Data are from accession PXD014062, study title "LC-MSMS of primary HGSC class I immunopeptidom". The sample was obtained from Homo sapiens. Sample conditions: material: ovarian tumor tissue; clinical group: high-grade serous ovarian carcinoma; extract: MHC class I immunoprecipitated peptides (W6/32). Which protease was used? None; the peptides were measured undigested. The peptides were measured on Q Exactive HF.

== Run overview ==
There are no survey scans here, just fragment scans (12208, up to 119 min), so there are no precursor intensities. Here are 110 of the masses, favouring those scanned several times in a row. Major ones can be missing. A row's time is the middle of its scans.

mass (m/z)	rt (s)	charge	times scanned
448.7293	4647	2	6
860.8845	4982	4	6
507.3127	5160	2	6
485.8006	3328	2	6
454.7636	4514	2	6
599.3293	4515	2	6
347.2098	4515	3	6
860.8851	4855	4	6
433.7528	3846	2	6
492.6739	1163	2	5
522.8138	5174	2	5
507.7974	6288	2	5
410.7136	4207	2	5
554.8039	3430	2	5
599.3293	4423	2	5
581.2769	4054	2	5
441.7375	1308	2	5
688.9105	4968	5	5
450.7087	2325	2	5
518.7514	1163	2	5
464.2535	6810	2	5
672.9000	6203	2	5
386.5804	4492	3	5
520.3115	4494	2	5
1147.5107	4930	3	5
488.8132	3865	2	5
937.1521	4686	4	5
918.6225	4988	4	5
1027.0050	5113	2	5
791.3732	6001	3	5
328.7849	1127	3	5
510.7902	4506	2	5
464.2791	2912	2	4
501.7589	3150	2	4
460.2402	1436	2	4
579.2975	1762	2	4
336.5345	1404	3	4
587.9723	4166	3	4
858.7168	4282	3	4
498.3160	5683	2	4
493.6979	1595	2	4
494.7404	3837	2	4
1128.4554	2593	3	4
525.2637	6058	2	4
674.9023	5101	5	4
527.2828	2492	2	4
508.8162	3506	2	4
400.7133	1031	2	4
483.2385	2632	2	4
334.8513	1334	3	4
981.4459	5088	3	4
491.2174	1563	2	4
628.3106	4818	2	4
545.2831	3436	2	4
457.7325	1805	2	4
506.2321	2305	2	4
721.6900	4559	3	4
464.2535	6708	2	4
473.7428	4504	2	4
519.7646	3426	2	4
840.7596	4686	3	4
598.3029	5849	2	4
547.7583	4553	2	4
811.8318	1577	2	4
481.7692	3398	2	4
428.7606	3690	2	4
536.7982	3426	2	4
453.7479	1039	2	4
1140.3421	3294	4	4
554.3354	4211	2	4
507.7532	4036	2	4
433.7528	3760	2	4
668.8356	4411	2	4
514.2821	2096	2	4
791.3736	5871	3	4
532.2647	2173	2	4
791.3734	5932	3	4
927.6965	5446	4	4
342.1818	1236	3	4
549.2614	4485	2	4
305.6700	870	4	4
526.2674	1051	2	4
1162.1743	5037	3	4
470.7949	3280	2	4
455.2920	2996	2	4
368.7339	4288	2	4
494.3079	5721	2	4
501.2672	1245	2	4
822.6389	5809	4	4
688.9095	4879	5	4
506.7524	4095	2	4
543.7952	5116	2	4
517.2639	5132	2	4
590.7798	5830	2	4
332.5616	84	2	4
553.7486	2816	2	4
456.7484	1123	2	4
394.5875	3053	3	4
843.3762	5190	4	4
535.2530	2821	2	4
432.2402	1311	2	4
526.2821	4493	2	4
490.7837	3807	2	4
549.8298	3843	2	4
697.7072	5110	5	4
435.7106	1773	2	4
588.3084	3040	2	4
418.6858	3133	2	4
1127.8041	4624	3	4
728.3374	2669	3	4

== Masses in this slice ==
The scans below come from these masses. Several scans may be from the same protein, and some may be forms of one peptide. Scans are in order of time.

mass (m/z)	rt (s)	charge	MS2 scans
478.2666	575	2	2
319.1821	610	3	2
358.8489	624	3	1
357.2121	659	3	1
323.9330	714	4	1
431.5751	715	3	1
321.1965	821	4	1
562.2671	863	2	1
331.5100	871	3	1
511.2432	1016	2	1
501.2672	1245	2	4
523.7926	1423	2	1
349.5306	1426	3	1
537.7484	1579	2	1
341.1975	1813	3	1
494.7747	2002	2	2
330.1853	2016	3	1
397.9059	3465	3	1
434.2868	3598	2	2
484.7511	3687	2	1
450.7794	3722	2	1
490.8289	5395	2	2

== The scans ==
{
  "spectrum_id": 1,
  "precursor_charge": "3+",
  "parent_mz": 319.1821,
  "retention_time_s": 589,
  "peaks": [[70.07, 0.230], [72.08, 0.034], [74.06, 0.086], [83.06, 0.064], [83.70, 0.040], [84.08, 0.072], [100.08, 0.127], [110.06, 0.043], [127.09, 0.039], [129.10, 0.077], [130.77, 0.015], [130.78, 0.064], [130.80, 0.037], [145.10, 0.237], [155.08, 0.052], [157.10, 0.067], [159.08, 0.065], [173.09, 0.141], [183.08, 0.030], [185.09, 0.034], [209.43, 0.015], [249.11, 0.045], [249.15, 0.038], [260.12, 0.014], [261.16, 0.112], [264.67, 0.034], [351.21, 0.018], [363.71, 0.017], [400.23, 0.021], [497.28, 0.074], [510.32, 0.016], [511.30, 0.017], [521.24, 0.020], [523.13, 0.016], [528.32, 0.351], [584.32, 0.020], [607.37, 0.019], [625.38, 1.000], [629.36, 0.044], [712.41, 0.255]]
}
Marked peaks: {"74.06": "y1²⁺", "528.32": "y4", "264.67": "y4²⁺", "625.38": "y5", "712.41": "y6", "173.09": "b2", "129.10": "y1-H2O", "510.32": "y4-H2O", "511.30": "y4-NH3", "155.08": "b2-H2O", "145.10": "a2", "157.10": "internal SP-CO", "159.08": "internal AS", "185.09": "internal SP", "260.12": "internal TAS", "351.21": "internal PPR", "70.07": "imm P", "84.08": "imm K-NH3"}
First choice: ATASPPRQK
ID confidence: very high
From: Serine/arginine repetitive matrix protein 2 (SRRM2, Q9UQ35)

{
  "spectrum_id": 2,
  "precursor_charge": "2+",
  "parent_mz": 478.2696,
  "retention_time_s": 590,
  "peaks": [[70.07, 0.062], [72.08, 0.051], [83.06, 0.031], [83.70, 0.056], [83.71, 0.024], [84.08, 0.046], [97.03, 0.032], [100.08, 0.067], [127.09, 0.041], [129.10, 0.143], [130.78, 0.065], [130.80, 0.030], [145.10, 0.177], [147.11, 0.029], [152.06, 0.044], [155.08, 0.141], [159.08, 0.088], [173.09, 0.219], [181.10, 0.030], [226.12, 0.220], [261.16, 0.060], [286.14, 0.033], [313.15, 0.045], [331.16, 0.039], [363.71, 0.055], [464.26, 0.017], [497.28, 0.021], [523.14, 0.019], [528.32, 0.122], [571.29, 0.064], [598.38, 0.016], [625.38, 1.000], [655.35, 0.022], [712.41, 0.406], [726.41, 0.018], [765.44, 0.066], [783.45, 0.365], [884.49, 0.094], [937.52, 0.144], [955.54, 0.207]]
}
Same neutral mass as scan 1, in a different charge state and at about the same time. The peaks in common include scan 1's b2, y4, y5 and y6.
Marked peaks: {"147.11": "y1", "528.32": "y4", "625.38": "y5", "712.41": "y6", "783.45": "y7", "884.49": "y8", "173.09": "b2", "331.16": "b4", "129.10": "y1-H2O", "765.44": "y7-H2O", "155.08": "b2-H2O", "226.12": "b3-H2O", "313.15": "b4-H2O", "145.10": "a2", "159.08": "internal AS", "70.07": "imm P", "84.08": "imm K-NH3"}
First choice: ATASPPRQK
ID confidence: very high
From: Serine/arginine repetitive matrix protein 2 (SRRM2, Q9UQ35)

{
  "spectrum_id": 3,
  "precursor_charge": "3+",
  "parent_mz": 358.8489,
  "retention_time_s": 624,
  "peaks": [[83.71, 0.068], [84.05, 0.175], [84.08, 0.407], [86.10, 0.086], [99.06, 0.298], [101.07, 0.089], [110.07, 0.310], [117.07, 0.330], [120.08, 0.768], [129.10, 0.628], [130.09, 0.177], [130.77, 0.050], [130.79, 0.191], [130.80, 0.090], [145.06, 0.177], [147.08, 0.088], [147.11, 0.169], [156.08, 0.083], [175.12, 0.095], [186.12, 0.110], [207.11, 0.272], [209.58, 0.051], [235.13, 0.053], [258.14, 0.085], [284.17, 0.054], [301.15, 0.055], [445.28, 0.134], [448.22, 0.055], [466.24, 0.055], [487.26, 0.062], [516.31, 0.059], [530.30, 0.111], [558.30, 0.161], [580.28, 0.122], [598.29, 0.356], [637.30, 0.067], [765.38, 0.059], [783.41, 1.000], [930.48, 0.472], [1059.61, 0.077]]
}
Marked peaks: {"147.11": "y1", "284.17": "y2", "598.29": "y5", "783.41": "y7", "930.48": "y8", "145.06": "b2", "129.10": "y1-H2O", "130.09": "y1-NH3", "466.24": "y4-NH3", "580.28": "y5-H2O", "117.07": "a2", "186.12": "internal GK", "301.15": "internal GKD", "448.22": "internal FGKD", "84.05": "imm Q-NH3", "84.08": "imm K-NH3", "101.07": "imm Q", "110.07": "imm H", "120.08": "imm F"}
First choice: GSFGKDQAHK
ID confidence: very high
From: WD repeat-containing protein 36 (WDR36, Q8NI36)

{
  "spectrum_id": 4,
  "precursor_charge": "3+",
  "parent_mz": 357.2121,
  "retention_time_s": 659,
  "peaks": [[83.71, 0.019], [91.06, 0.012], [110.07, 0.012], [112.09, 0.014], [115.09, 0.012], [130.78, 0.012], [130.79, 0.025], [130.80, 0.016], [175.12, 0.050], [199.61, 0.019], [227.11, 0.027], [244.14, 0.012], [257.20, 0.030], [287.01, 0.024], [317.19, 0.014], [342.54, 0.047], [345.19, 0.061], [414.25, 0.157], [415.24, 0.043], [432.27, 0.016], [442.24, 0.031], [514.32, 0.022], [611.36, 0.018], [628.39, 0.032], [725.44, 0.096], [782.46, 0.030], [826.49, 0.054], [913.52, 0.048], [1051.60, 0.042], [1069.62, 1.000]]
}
Marked peaks: {"175.12": "y1", "432.27": "y3", "628.39": "y5", "725.44": "y6", "826.49": "y7", "244.14": "b2", "345.19": "b3", "442.24": "b4", "415.24": "y3-NH3", "611.36": "y5-NH3", "227.11": "b2-NH3", "317.19": "a3", "1069.62": "p", "112.09": "imm R-NH3"}
First choice: SRTPPVTRR
ID confidence: very high
From: Serine/arginine repetitive matrix protein 2 (SRRM2, Q9UQ35)

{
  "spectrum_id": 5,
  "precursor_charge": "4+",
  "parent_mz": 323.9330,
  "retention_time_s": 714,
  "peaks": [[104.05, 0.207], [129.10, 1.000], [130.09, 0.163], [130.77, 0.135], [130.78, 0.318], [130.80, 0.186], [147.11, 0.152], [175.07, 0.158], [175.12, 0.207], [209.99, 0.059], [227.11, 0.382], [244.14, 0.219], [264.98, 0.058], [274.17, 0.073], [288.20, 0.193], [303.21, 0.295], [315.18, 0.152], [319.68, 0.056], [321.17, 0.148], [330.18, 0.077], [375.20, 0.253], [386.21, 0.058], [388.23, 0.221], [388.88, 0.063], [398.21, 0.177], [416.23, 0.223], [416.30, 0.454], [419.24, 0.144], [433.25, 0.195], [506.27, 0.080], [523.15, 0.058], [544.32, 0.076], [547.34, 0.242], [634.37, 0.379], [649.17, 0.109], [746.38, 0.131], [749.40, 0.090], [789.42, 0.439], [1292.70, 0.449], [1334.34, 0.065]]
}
Marked peaks: {"147.11": "y1", "303.21": "y2", "416.30": "y3", "547.34": "y4", "274.17": "y4²⁺", "634.37": "y5", "749.40": "y6", "375.20": "y6²⁺", "244.14": "b2", "315.18": "b3", "416.23": "b4", "544.32": "b5", "330.18": "b6²⁺", "746.38": "b7", "129.10": "y1-H2O", "130.09": "y1-NH3", "227.11": "b2-NH3", "398.21": "b4-H2O", "321.17": "b6-H2O²⁺", "388.23": "a4", "319.68": "p-NH3⁴⁺", "104.05": "imm M"}
First choice: SRATKDSMIRK
ID confidence: very high
From: Phosphoinositide 3-kinase adapter protein 1 (PIK3AP1, Q6ZUJ8)

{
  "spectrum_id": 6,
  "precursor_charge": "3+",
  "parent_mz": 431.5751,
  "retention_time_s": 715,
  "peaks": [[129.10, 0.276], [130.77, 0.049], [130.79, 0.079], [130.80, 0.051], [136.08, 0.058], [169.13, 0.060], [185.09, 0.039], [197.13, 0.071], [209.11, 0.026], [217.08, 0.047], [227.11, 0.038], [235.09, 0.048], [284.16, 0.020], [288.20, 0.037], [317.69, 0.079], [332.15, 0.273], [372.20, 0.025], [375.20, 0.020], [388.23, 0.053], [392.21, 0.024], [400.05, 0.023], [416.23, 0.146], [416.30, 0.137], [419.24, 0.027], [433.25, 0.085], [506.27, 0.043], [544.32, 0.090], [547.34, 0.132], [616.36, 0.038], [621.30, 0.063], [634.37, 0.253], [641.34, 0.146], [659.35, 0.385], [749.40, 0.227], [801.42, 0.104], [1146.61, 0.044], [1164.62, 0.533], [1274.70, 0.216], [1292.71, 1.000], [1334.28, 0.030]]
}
The same neutral mass as scan 5, at another charge and at about the same time. Shared peaks include that scan's b4, b5, y3, y4, y5, y6 and y6²⁺.
Marked peaks: {"416.30": "y3", "547.34": "y4", "634.37": "y5", "317.69": "y5²⁺", "749.40": "y6", "375.20": "y6²⁺", "416.23": "b4", "544.32": "b5", "659.35": "b6", "1146.61": "b10", "129.10": "y1-H2O", "616.36": "y5-H2O", "227.11": "b2-NH3", "641.34": "b6-H2O", "388.23": "a4", "1292.71": "p"}
First choice: SRATKDSMIRK
ID confidence: very high
From: Phosphoinositide 3-kinase adapter protein 1 (PIK3AP1, Q6ZUJ8)

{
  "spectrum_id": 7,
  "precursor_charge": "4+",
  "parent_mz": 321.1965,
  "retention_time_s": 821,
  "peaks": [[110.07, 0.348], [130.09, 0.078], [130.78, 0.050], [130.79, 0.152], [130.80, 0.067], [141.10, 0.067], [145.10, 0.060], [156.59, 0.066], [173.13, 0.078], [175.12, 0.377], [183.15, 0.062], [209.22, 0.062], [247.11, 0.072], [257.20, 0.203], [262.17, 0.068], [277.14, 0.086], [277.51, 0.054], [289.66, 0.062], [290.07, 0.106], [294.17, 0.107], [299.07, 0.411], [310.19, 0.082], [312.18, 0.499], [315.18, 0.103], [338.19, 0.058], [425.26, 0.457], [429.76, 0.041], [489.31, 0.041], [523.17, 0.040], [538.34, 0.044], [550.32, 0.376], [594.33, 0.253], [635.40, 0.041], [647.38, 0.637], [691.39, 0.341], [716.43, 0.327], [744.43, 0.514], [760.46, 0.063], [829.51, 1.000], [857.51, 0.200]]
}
Marked peaks: {"175.12": "y1", "312.18": "y2", "156.59": "y2²⁺", "425.26": "y3", "538.34": "y4", "635.40": "y5", "294.17": "b2", "550.32": "b4", "647.38": "b5", "744.43": "b6", "857.51": "b7", "277.14": "b2-NH3", "315.18": "b5-H2O²⁺", "716.43": "a6", "829.51": "a7", "110.07": "imm H"}
First choice: HRQKPPIIHR
ID confidence: very high
From: Cyclin-G-associated kinase (GAK, O14976)

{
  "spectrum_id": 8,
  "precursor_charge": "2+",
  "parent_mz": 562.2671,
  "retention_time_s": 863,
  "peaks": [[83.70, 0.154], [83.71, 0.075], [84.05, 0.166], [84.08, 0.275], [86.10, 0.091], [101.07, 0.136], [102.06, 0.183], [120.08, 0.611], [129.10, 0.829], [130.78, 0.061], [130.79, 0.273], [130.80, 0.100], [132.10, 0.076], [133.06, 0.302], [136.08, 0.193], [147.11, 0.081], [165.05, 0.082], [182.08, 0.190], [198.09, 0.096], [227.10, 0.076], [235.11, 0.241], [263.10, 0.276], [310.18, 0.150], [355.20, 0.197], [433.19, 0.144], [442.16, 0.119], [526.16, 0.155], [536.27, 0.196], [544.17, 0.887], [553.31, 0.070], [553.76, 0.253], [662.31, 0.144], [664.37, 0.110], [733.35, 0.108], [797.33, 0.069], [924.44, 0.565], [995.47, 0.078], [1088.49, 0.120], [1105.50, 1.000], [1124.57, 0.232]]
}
Marked peaks: {"182.08": "y1", "310.18": "y2", "536.27": "y4", "664.37": "y5", "995.47": "y8", "198.09": "b2-H2O", "442.16": "b4-H2O", "797.33": "b7-NH3", "924.44": "b8-H2O", "101.07": "a1", "553.76": "p-NH3²⁺", "355.20": "internal KPE", "84.05": "imm E-H2O", "84.08": "imm K-NH3", "102.06": "imm E", "136.08": "imm Y"}
First choice: QSEDKPEKY
ID confidence: very high
From: Aquaporin-9 (AQP9, O43315)

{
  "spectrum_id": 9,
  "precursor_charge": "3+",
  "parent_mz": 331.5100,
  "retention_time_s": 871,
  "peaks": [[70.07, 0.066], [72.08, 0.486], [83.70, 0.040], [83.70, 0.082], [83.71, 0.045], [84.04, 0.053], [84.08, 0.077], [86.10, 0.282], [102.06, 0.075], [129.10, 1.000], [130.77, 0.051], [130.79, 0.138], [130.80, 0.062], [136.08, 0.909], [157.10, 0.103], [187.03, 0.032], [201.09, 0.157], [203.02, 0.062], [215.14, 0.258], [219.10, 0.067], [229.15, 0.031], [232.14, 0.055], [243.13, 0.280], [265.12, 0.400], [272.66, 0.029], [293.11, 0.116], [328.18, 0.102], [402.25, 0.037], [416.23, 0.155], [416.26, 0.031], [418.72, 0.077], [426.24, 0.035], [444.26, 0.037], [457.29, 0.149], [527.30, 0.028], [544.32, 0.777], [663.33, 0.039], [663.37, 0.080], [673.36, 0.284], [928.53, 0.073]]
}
Marked peaks: {"457.29": "y4", "229.15": "y4²⁺", "544.32": "y5", "272.66": "y5²⁺", "673.36": "y6", "418.72": "y7²⁺", "157.10": "b2", "527.30": "y5-NH3", "328.18": "y6-H2O²⁺", "129.10": "a2", "265.12": "internal YE-CO", "293.11": "internal YE", "70.07": "imm P", "72.08": "imm V", "84.04": "imm E-H2O", "84.08": "imm K-NH3", "102.06": "imm E", "136.08": "imm Y"}
First choice: GVYESGPRK
ID confidence: very high
From: Phosphoinositide 3-kinase adapter protein 1 (PIK3AP1, Q6ZUJ8)

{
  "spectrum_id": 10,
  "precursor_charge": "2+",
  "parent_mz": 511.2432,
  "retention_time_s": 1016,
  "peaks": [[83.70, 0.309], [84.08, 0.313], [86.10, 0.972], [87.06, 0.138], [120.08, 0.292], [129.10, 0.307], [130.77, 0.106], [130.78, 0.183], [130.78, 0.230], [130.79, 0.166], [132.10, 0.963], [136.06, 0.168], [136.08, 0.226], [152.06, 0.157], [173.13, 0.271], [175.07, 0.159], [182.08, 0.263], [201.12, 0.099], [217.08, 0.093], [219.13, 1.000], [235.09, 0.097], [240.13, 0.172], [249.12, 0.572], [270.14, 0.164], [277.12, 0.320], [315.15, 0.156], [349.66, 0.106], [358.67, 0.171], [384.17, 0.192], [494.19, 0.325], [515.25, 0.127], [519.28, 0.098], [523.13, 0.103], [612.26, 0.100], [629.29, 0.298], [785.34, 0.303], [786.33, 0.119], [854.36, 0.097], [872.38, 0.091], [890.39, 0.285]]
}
Marked peaks: {"132.10": "y1", "219.13": "y2", "515.25": "b4", "629.29": "b5", "315.15": "b5²⁺", "358.67": "b6²⁺", "890.39": "b8", "201.12": "y2-H2O", "240.13": "b2-H2O", "249.12": "b4-H2O²⁺", "612.26": "b5-NH3", "349.66": "b6-H2O²⁺", "785.34": "b7-H2O", "786.33": "b7-NH3", "872.38": "b8-H2O", "175.07": "internal SS", "84.08": "imm K-NH3", "86.10": "imm L/I", "87.06": "imm N"}
First choice: KEEQNSSSL
ID confidence: very high
From: AT-rich interactive domain-containing protein 4B (ARID4B, Q4LE39)

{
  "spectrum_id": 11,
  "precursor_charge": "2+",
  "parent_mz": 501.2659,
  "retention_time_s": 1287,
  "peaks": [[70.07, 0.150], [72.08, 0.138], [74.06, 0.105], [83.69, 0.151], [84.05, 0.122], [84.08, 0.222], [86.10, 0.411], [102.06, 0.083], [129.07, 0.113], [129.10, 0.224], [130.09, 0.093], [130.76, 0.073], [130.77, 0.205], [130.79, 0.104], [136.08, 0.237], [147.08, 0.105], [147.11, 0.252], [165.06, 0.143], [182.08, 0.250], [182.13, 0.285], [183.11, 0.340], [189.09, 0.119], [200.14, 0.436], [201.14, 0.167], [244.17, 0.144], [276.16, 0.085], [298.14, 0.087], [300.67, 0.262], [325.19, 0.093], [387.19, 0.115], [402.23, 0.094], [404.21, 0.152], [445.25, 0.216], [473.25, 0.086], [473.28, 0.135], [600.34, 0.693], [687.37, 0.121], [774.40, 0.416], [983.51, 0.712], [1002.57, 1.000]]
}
Marked peaks: {"147.11": "y1", "276.16": "y2", "404.21": "y3", "600.34": "y5", "300.67": "y5²⁺", "687.37": "y6", "774.40": "y7", "129.10": "y1-H2O", "130.09": "y1-NH3", "387.19": "y3-NH3", "298.14": "b3-NH3", "200.14": "a2", "325.19": "internal PVQ", "70.07": "imm P", "72.08": "imm V", "84.05": "imm E-H2O", "84.08": "imm K-NH3", "102.06": "imm E"}
First choice: QVSSPVQEK
ID confidence: very high
From: PALM2-AKAP2 fusion protein (PALM2AKAP2, Q9Y2D5)

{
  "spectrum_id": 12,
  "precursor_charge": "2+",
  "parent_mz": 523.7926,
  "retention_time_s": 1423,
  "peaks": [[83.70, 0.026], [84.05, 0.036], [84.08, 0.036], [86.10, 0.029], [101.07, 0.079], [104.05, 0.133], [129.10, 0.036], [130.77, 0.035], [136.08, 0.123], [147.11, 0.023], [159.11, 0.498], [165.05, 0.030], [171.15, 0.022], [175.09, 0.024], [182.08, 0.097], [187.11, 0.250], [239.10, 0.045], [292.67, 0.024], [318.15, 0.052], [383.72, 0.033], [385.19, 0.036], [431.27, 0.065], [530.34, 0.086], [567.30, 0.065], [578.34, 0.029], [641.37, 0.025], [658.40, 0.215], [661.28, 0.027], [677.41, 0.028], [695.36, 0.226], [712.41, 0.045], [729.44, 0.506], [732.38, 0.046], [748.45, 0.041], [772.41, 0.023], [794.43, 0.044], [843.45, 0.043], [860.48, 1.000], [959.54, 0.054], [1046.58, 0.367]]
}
Marked peaks: {"147.11": "y1", "431.27": "y3", "530.34": "y4", "658.40": "y5", "729.44": "y6", "860.48": "y7", "959.54": "y8", "187.11": "b2", "318.15": "b3", "772.41": "b7", "129.10": "y1-H2O", "641.37": "y5-NH3", "712.41": "y6-NH3", "843.45": "y7-NH3", "159.11": "a2", "1046.58": "p", "84.05": "imm Q-NH3", "84.08": "imm K-NH3", "101.07": "imm Q", "104.05": "imm M"}
First choice: SVMAQVRQK
ID confidence: very high
From: Enhancer of mRNA-decapping protein 4 (EDC4, Q6P2E9)

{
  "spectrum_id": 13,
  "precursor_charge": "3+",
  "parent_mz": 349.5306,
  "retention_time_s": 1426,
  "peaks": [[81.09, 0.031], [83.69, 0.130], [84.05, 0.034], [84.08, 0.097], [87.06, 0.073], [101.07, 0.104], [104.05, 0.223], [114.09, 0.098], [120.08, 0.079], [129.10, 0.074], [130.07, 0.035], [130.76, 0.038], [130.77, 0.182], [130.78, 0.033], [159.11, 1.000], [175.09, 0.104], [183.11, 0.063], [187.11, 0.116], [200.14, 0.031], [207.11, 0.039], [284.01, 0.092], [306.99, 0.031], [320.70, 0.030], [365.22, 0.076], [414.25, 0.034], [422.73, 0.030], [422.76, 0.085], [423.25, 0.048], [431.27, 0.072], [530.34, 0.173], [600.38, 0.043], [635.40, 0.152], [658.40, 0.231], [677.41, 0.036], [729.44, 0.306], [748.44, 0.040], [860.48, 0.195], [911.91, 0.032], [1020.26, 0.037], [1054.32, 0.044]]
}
Same neutral mass as scan 12, at another charge and at about the same time. Shared peaks include that scan's b2, y3, y4, y5, y6 and y7.
Marked peaks: {"431.27": "y3", "530.34": "y4", "658.40": "y5", "729.44": "y6", "365.22": "y6²⁺", "860.48": "y7", "187.11": "b2", "129.10": "y1-H2O", "414.25": "y3-NH3", "159.11": "a2", "84.05": "imm Q-NH3", "84.08": "imm K-NH3", "101.07": "imm Q", "104.05": "imm M"}
First choice: SVMAQVRQK
ID confidence: very high
From: Enhancer of mRNA-decapping protein 4 (EDC4, Q6P2E9)

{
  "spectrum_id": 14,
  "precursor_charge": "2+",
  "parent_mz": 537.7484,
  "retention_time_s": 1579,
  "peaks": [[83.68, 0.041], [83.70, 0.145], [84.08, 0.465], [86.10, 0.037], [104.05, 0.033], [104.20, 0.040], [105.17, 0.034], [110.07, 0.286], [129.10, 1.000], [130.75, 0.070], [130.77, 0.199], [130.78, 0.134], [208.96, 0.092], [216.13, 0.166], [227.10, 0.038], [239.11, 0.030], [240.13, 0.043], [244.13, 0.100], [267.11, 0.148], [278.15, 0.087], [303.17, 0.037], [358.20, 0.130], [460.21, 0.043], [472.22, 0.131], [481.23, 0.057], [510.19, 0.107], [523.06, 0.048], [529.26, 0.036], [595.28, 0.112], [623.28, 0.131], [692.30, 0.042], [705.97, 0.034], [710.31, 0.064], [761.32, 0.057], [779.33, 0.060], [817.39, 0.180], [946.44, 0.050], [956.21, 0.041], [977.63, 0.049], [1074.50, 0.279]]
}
Marked peaks: {"278.15": "y2", "267.11": "b2", "510.19": "b4", "623.28": "b5", "710.31": "b6", "692.30": "b6-H2O", "779.33": "b7-H2O", "239.11": "a2", "595.28": "a5", "303.17": "internal SSK", "84.08": "imm K-NH3", "86.10": "imm L/I", "104.05": "imm M", "110.07": "imm H"}
First choice: HEENISSKM
ID confidence: very high
From: Spectrin alpha chain, non-erythrocytic 1 (SPTAN1, Q13813)

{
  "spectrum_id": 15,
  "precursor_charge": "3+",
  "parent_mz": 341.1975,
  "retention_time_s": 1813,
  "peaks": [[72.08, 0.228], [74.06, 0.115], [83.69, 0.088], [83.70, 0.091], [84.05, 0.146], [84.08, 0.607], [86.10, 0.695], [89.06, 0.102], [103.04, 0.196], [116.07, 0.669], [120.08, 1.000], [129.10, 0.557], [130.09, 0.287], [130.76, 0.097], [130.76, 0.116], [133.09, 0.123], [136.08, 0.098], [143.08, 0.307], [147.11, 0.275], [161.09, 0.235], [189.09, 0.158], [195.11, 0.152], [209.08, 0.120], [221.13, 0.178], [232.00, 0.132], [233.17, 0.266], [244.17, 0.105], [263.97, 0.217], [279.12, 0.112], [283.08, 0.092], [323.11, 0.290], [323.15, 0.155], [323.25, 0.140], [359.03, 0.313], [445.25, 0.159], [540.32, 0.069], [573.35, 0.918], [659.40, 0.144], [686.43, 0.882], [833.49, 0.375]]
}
Marked peaks: {"147.11": "y1", "74.06": "y1²⁺", "573.35": "y6", "686.43": "y7", "833.49": "y8", "189.09": "b2", "129.10": "y1-H2O", "130.09": "y1-NH3", "161.09": "a2", "143.08": "internal AA", "84.08": "imm K-NH3", "86.10": "imm L/I", "120.08": "imm F"}
First choice: STFIGRAAAK
ID confidence: high
From: Nucleolar protein 56 (NOP56, O00567)

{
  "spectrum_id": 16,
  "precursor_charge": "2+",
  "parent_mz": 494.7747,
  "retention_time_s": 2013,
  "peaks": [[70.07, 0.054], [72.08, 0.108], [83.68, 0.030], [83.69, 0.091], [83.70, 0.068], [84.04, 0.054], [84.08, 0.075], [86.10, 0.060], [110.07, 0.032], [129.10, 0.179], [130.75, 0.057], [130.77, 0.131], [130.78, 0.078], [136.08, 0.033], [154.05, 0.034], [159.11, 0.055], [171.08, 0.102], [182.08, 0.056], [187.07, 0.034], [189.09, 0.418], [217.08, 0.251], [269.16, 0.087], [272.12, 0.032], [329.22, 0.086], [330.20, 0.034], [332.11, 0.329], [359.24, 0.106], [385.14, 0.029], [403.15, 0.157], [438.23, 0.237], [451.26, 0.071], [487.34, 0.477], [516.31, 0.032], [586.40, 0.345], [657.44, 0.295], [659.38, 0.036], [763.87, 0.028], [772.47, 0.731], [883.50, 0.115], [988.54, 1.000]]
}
Marked peaks: {"359.24": "y3", "487.34": "y4", "586.40": "y5", "657.44": "y6", "329.22": "y6²⁺", "772.47": "y7", "451.26": "y8²⁺", "217.08": "b2", "332.11": "b3", "403.15": "b4", "883.50": "y8-H2O", "385.14": "b4-H2O", "189.09": "a2", "988.54": "p", "187.07": "internal DA", "72.08": "imm V", "84.04": "imm E-H2O", "84.08": "imm K-NH3", "86.10": "imm L/I"}
First choice: SEDAVKARL
ID confidence: very high
From: Spectrin alpha chain, non-erythrocytic 1 (SPTAN1, Q13813)

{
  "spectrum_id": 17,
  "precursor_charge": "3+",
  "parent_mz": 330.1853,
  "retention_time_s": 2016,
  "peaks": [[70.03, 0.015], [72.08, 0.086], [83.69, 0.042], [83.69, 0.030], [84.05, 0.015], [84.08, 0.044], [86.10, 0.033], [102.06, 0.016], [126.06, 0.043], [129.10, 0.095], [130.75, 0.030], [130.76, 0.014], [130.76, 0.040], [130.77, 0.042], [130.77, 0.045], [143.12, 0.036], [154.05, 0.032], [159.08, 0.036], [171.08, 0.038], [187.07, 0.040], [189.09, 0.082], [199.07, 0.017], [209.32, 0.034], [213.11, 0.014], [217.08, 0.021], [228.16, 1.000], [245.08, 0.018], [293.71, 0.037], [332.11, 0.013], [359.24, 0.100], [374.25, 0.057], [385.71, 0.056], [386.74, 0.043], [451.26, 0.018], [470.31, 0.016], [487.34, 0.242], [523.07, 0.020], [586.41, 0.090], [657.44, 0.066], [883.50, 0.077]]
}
Same neutral mass as scan 16, at another charge and at about the same time. Recurring here: scan 16's b2, b3, y3, y4, y5, y6 and y8²⁺.
Marked peaks: {"359.24": "y3", "487.34": "y4", "586.41": "y5", "293.71": "y5²⁺", "657.44": "y6", "386.74": "y7²⁺", "451.26": "y8²⁺", "217.08": "b2", "332.11": "b3", "470.31": "y4-NH3", "883.50": "y8-H2O", "199.07": "b2-H2O", "189.09": "a2", "72.08": "imm V", "84.05": "imm E-H2O", "84.08": "imm K-NH3", "86.10": "imm L/I", "102.06": "imm E"}
First choice: SEDAVKARL
ID confidence: very high
From: Spectrin alpha chain, non-erythrocytic 1 (SPTAN1, Q13813)

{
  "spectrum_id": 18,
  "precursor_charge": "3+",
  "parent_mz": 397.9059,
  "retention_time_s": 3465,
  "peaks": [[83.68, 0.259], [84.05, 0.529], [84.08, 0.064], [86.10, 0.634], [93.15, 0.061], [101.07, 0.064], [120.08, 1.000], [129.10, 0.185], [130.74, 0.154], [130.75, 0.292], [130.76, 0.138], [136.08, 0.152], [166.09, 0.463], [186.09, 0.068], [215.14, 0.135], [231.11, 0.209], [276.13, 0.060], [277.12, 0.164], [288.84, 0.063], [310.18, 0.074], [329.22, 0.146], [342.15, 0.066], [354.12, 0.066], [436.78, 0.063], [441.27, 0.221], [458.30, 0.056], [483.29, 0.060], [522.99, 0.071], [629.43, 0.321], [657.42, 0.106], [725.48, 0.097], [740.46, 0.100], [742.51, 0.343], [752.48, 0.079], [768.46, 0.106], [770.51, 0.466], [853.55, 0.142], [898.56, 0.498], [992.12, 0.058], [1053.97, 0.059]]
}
Marked peaks: {"166.09": "y1", "657.42": "b5", "329.22": "b5²⁺", "770.51": "b6", "898.56": "b7", "276.13": "y2-H2O", "277.12": "y2-NH3", "441.27": "b7-NH3²⁺", "629.43": "a5", "742.51": "a6", "483.29": "internal ILQQ", "84.05": "imm Q-NH3", "84.08": "imm K-NH3", "86.10": "imm L/I", "101.07": "imm Q", "120.08": "imm F"}
First choice: KRKMILQQF
ID confidence: very high
From: DNA replication licensing factor MCM2 (MCM2, P49736)

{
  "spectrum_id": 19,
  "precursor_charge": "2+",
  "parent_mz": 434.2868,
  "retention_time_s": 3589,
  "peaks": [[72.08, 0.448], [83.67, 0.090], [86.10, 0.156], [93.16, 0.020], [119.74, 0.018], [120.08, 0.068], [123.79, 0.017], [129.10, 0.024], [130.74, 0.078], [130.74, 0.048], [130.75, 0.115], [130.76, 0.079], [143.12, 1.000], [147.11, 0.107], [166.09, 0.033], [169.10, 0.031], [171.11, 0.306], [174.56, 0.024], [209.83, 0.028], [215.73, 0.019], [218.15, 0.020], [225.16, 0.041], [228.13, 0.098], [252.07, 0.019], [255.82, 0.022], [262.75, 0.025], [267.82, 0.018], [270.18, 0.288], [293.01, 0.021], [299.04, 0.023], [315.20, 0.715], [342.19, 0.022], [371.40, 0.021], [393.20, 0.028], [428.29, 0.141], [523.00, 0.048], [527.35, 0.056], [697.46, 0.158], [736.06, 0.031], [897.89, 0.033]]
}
Marked peaks: {"147.11": "y1", "218.15": "y2", "315.20": "y3", "428.29": "y4", "527.35": "y5", "697.46": "y7", "171.11": "b2", "228.13": "b3", "129.10": "y1-H2O", "143.12": "a2", "169.10": "internal PA", "270.18": "internal VGL", "72.08": "imm V", "86.10": "imm L/I"}
First choice: AVGLVLPAK
ID confidence: very high
From: Short-chain dehydrogenase/reductase 3 (DHRS3, O75911)

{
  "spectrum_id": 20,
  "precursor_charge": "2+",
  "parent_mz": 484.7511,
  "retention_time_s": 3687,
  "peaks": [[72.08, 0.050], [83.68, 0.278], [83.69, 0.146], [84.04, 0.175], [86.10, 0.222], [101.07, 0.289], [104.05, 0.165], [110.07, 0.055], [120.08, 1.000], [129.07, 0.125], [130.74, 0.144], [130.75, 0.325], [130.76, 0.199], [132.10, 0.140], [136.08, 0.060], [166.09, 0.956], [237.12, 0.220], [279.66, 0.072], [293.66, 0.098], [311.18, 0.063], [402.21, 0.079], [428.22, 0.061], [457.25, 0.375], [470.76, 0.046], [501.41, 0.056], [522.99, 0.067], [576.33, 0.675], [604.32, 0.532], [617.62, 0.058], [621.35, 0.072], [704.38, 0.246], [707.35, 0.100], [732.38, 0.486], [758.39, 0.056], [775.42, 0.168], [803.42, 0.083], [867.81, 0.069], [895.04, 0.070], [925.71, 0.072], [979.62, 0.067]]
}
Marked peaks: {"166.09": "y1", "237.12": "y2", "457.25": "b5", "604.32": "b6", "732.38": "b7", "803.42": "b8", "402.21": "b8²⁺", "293.66": "b6-H2O²⁺", "576.33": "a6", "704.38": "a7", "775.42": "a8", "129.07": "internal AG", "84.04": "imm Q-NH3", "101.07": "imm Q", "120.08": "imm F"}
First choice: ARAGTFQAF
ID confidence: very high
From: Spectrin alpha chain, non-erythrocytic 1 (SPTAN1, Q13813)

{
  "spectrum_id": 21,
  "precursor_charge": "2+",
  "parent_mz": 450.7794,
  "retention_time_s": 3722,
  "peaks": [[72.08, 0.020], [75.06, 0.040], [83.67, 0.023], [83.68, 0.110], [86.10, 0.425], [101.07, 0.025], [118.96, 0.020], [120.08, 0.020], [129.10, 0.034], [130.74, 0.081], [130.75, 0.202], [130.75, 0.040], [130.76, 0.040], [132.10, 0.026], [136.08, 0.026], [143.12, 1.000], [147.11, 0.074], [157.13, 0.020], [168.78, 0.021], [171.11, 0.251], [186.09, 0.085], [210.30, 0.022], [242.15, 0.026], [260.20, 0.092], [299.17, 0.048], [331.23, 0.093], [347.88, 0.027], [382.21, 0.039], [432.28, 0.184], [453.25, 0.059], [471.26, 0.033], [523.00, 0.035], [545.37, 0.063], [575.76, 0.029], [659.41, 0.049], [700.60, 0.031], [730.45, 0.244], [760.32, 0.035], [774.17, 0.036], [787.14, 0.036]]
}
Marked peaks: {"147.11": "y1", "260.20": "y2", "331.23": "y3", "432.28": "y4", "545.37": "y5", "659.41": "y6", "730.45": "y7", "171.11": "b2", "242.15": "b3", "129.10": "y1-H2O", "143.12": "a2", "186.09": "internal AN", "299.17": "internal IAN", "86.10": "imm L/I"}
First choice: GIANITALK
ID confidence: very high
From: Spectrin alpha chain, non-erythrocytic 1 (SPTAN1, Q13813)

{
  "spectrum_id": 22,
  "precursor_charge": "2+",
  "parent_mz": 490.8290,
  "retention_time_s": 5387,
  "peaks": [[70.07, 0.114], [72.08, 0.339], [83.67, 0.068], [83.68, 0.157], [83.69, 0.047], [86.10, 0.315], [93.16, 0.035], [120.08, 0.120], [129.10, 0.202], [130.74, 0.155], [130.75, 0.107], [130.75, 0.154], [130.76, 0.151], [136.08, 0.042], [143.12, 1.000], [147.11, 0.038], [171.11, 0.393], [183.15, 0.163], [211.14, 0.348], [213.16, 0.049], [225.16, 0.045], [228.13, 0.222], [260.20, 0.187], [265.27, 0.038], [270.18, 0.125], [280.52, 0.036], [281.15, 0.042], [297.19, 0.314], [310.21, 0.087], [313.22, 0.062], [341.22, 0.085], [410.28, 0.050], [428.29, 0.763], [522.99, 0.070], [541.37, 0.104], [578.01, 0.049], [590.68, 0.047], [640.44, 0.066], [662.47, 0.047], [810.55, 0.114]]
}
Against scan 19, this peptide measures about 113.08 Da heavier. Recurring here: scan 19's b2 and b3. Shifted by that mass: that scan's y1 to 260.20 (y2 here), y3 to 428.29 (y4 here), y4 to 541.37 (y5 here), y5 to 640.44 (y6 here), y7 to 810.55 (y8 here).
Marked peaks: {"260.20": "y2", "428.29": "y4", "541.37": "y5", "640.44": "y6", "810.55": "y8", "171.11": "b2", "228.13": "b3", "341.22": "b4", "313.22": "y3-H2O", "410.28": "y4-H2O", "143.12": "a2", "183.15": "internal LP-CO", "211.14": "internal LP", "213.16": "internal LV", "270.18": "internal VGL", "297.19": "internal PAK", "310.21": "internal VLP", "70.07": "imm P", "72.08": "imm V", "86.10": "imm L/I"}
First choice: AVGLVLPAKL
ID confidence: very high
From: Short-chain dehydrogenase/reductase 3 (DHRS3, O75911)

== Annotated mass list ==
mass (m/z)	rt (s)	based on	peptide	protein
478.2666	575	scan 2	ATASPPRQK	SRRM2
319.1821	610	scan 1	ATASPPRQK	SRRM2
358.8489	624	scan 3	GSFGKDQAHK	WDR36
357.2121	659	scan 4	SRTPPVTRR	SRRM2
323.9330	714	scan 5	SRATKDSMIRK	PIK3AP1
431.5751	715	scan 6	SRATKDSMIRK	PIK3AP1
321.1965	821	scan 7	HRQKPPIIHR	GAK
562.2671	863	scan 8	QSEDKPEKY	AQP9
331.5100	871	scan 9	GVYESGPRK	PIK3AP1
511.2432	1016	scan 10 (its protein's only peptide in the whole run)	KEEQNSSSL	ARID4B (rests on one peptide)
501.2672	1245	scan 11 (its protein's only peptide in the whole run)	QVSSPVQEK	PALM2AKAP2 (rests on one peptide)
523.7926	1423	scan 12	SVMAQVRQK	EDC4
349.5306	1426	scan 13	SVMAQVRQK	EDC4
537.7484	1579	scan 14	HEENISSKM	SPTAN1
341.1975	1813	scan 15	STFIGRAAAK	NOP56
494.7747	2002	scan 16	SEDAVKARL	SPTAN1
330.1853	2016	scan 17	SEDAVKARL	SPTAN1
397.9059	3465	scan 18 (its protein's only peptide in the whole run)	KRKMILQQF	MCM2 (rests on one peptide)
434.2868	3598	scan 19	AVGLVLPAK	DHRS3
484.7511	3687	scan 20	ARAGTFQAF	SPTAN1
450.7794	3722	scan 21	GIANITALK	SPTAN1
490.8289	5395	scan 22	AVGLVLPAKL	DHRS3

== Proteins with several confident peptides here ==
- Scans 1, 2 and 4: 2 peptides of Serine/arginine repetitive matrix protein 2 (SRRM2, Q9UQ35). These scans cover residues 1176-1184 and 1925-1933 of its 2752 residues.
- Scans 5, 6 and 9: 2 peptides of Phosphoinositide 3-kinase adapter protein 1 (PIK3AP1, Q6ZUJ8). These scans cover residues 477-487 and 692-700 of its 805 residues.
- Scans 14, 16, 17, 20 and 21: 4 peptides of Spectrin alpha chain, non-erythrocytic 1 (SPTAN1, Q13813). These scans cover residues 1390-1398, 1625-1633, 1943-1951 and 2032-2040 of its 2472 residues.
- Scans 19 and 22: 2 peptides of Short-chain dehydrogenase/reductase 3 (DHRS3, O75911). These scans cover residues 24-33 of its 302 residues.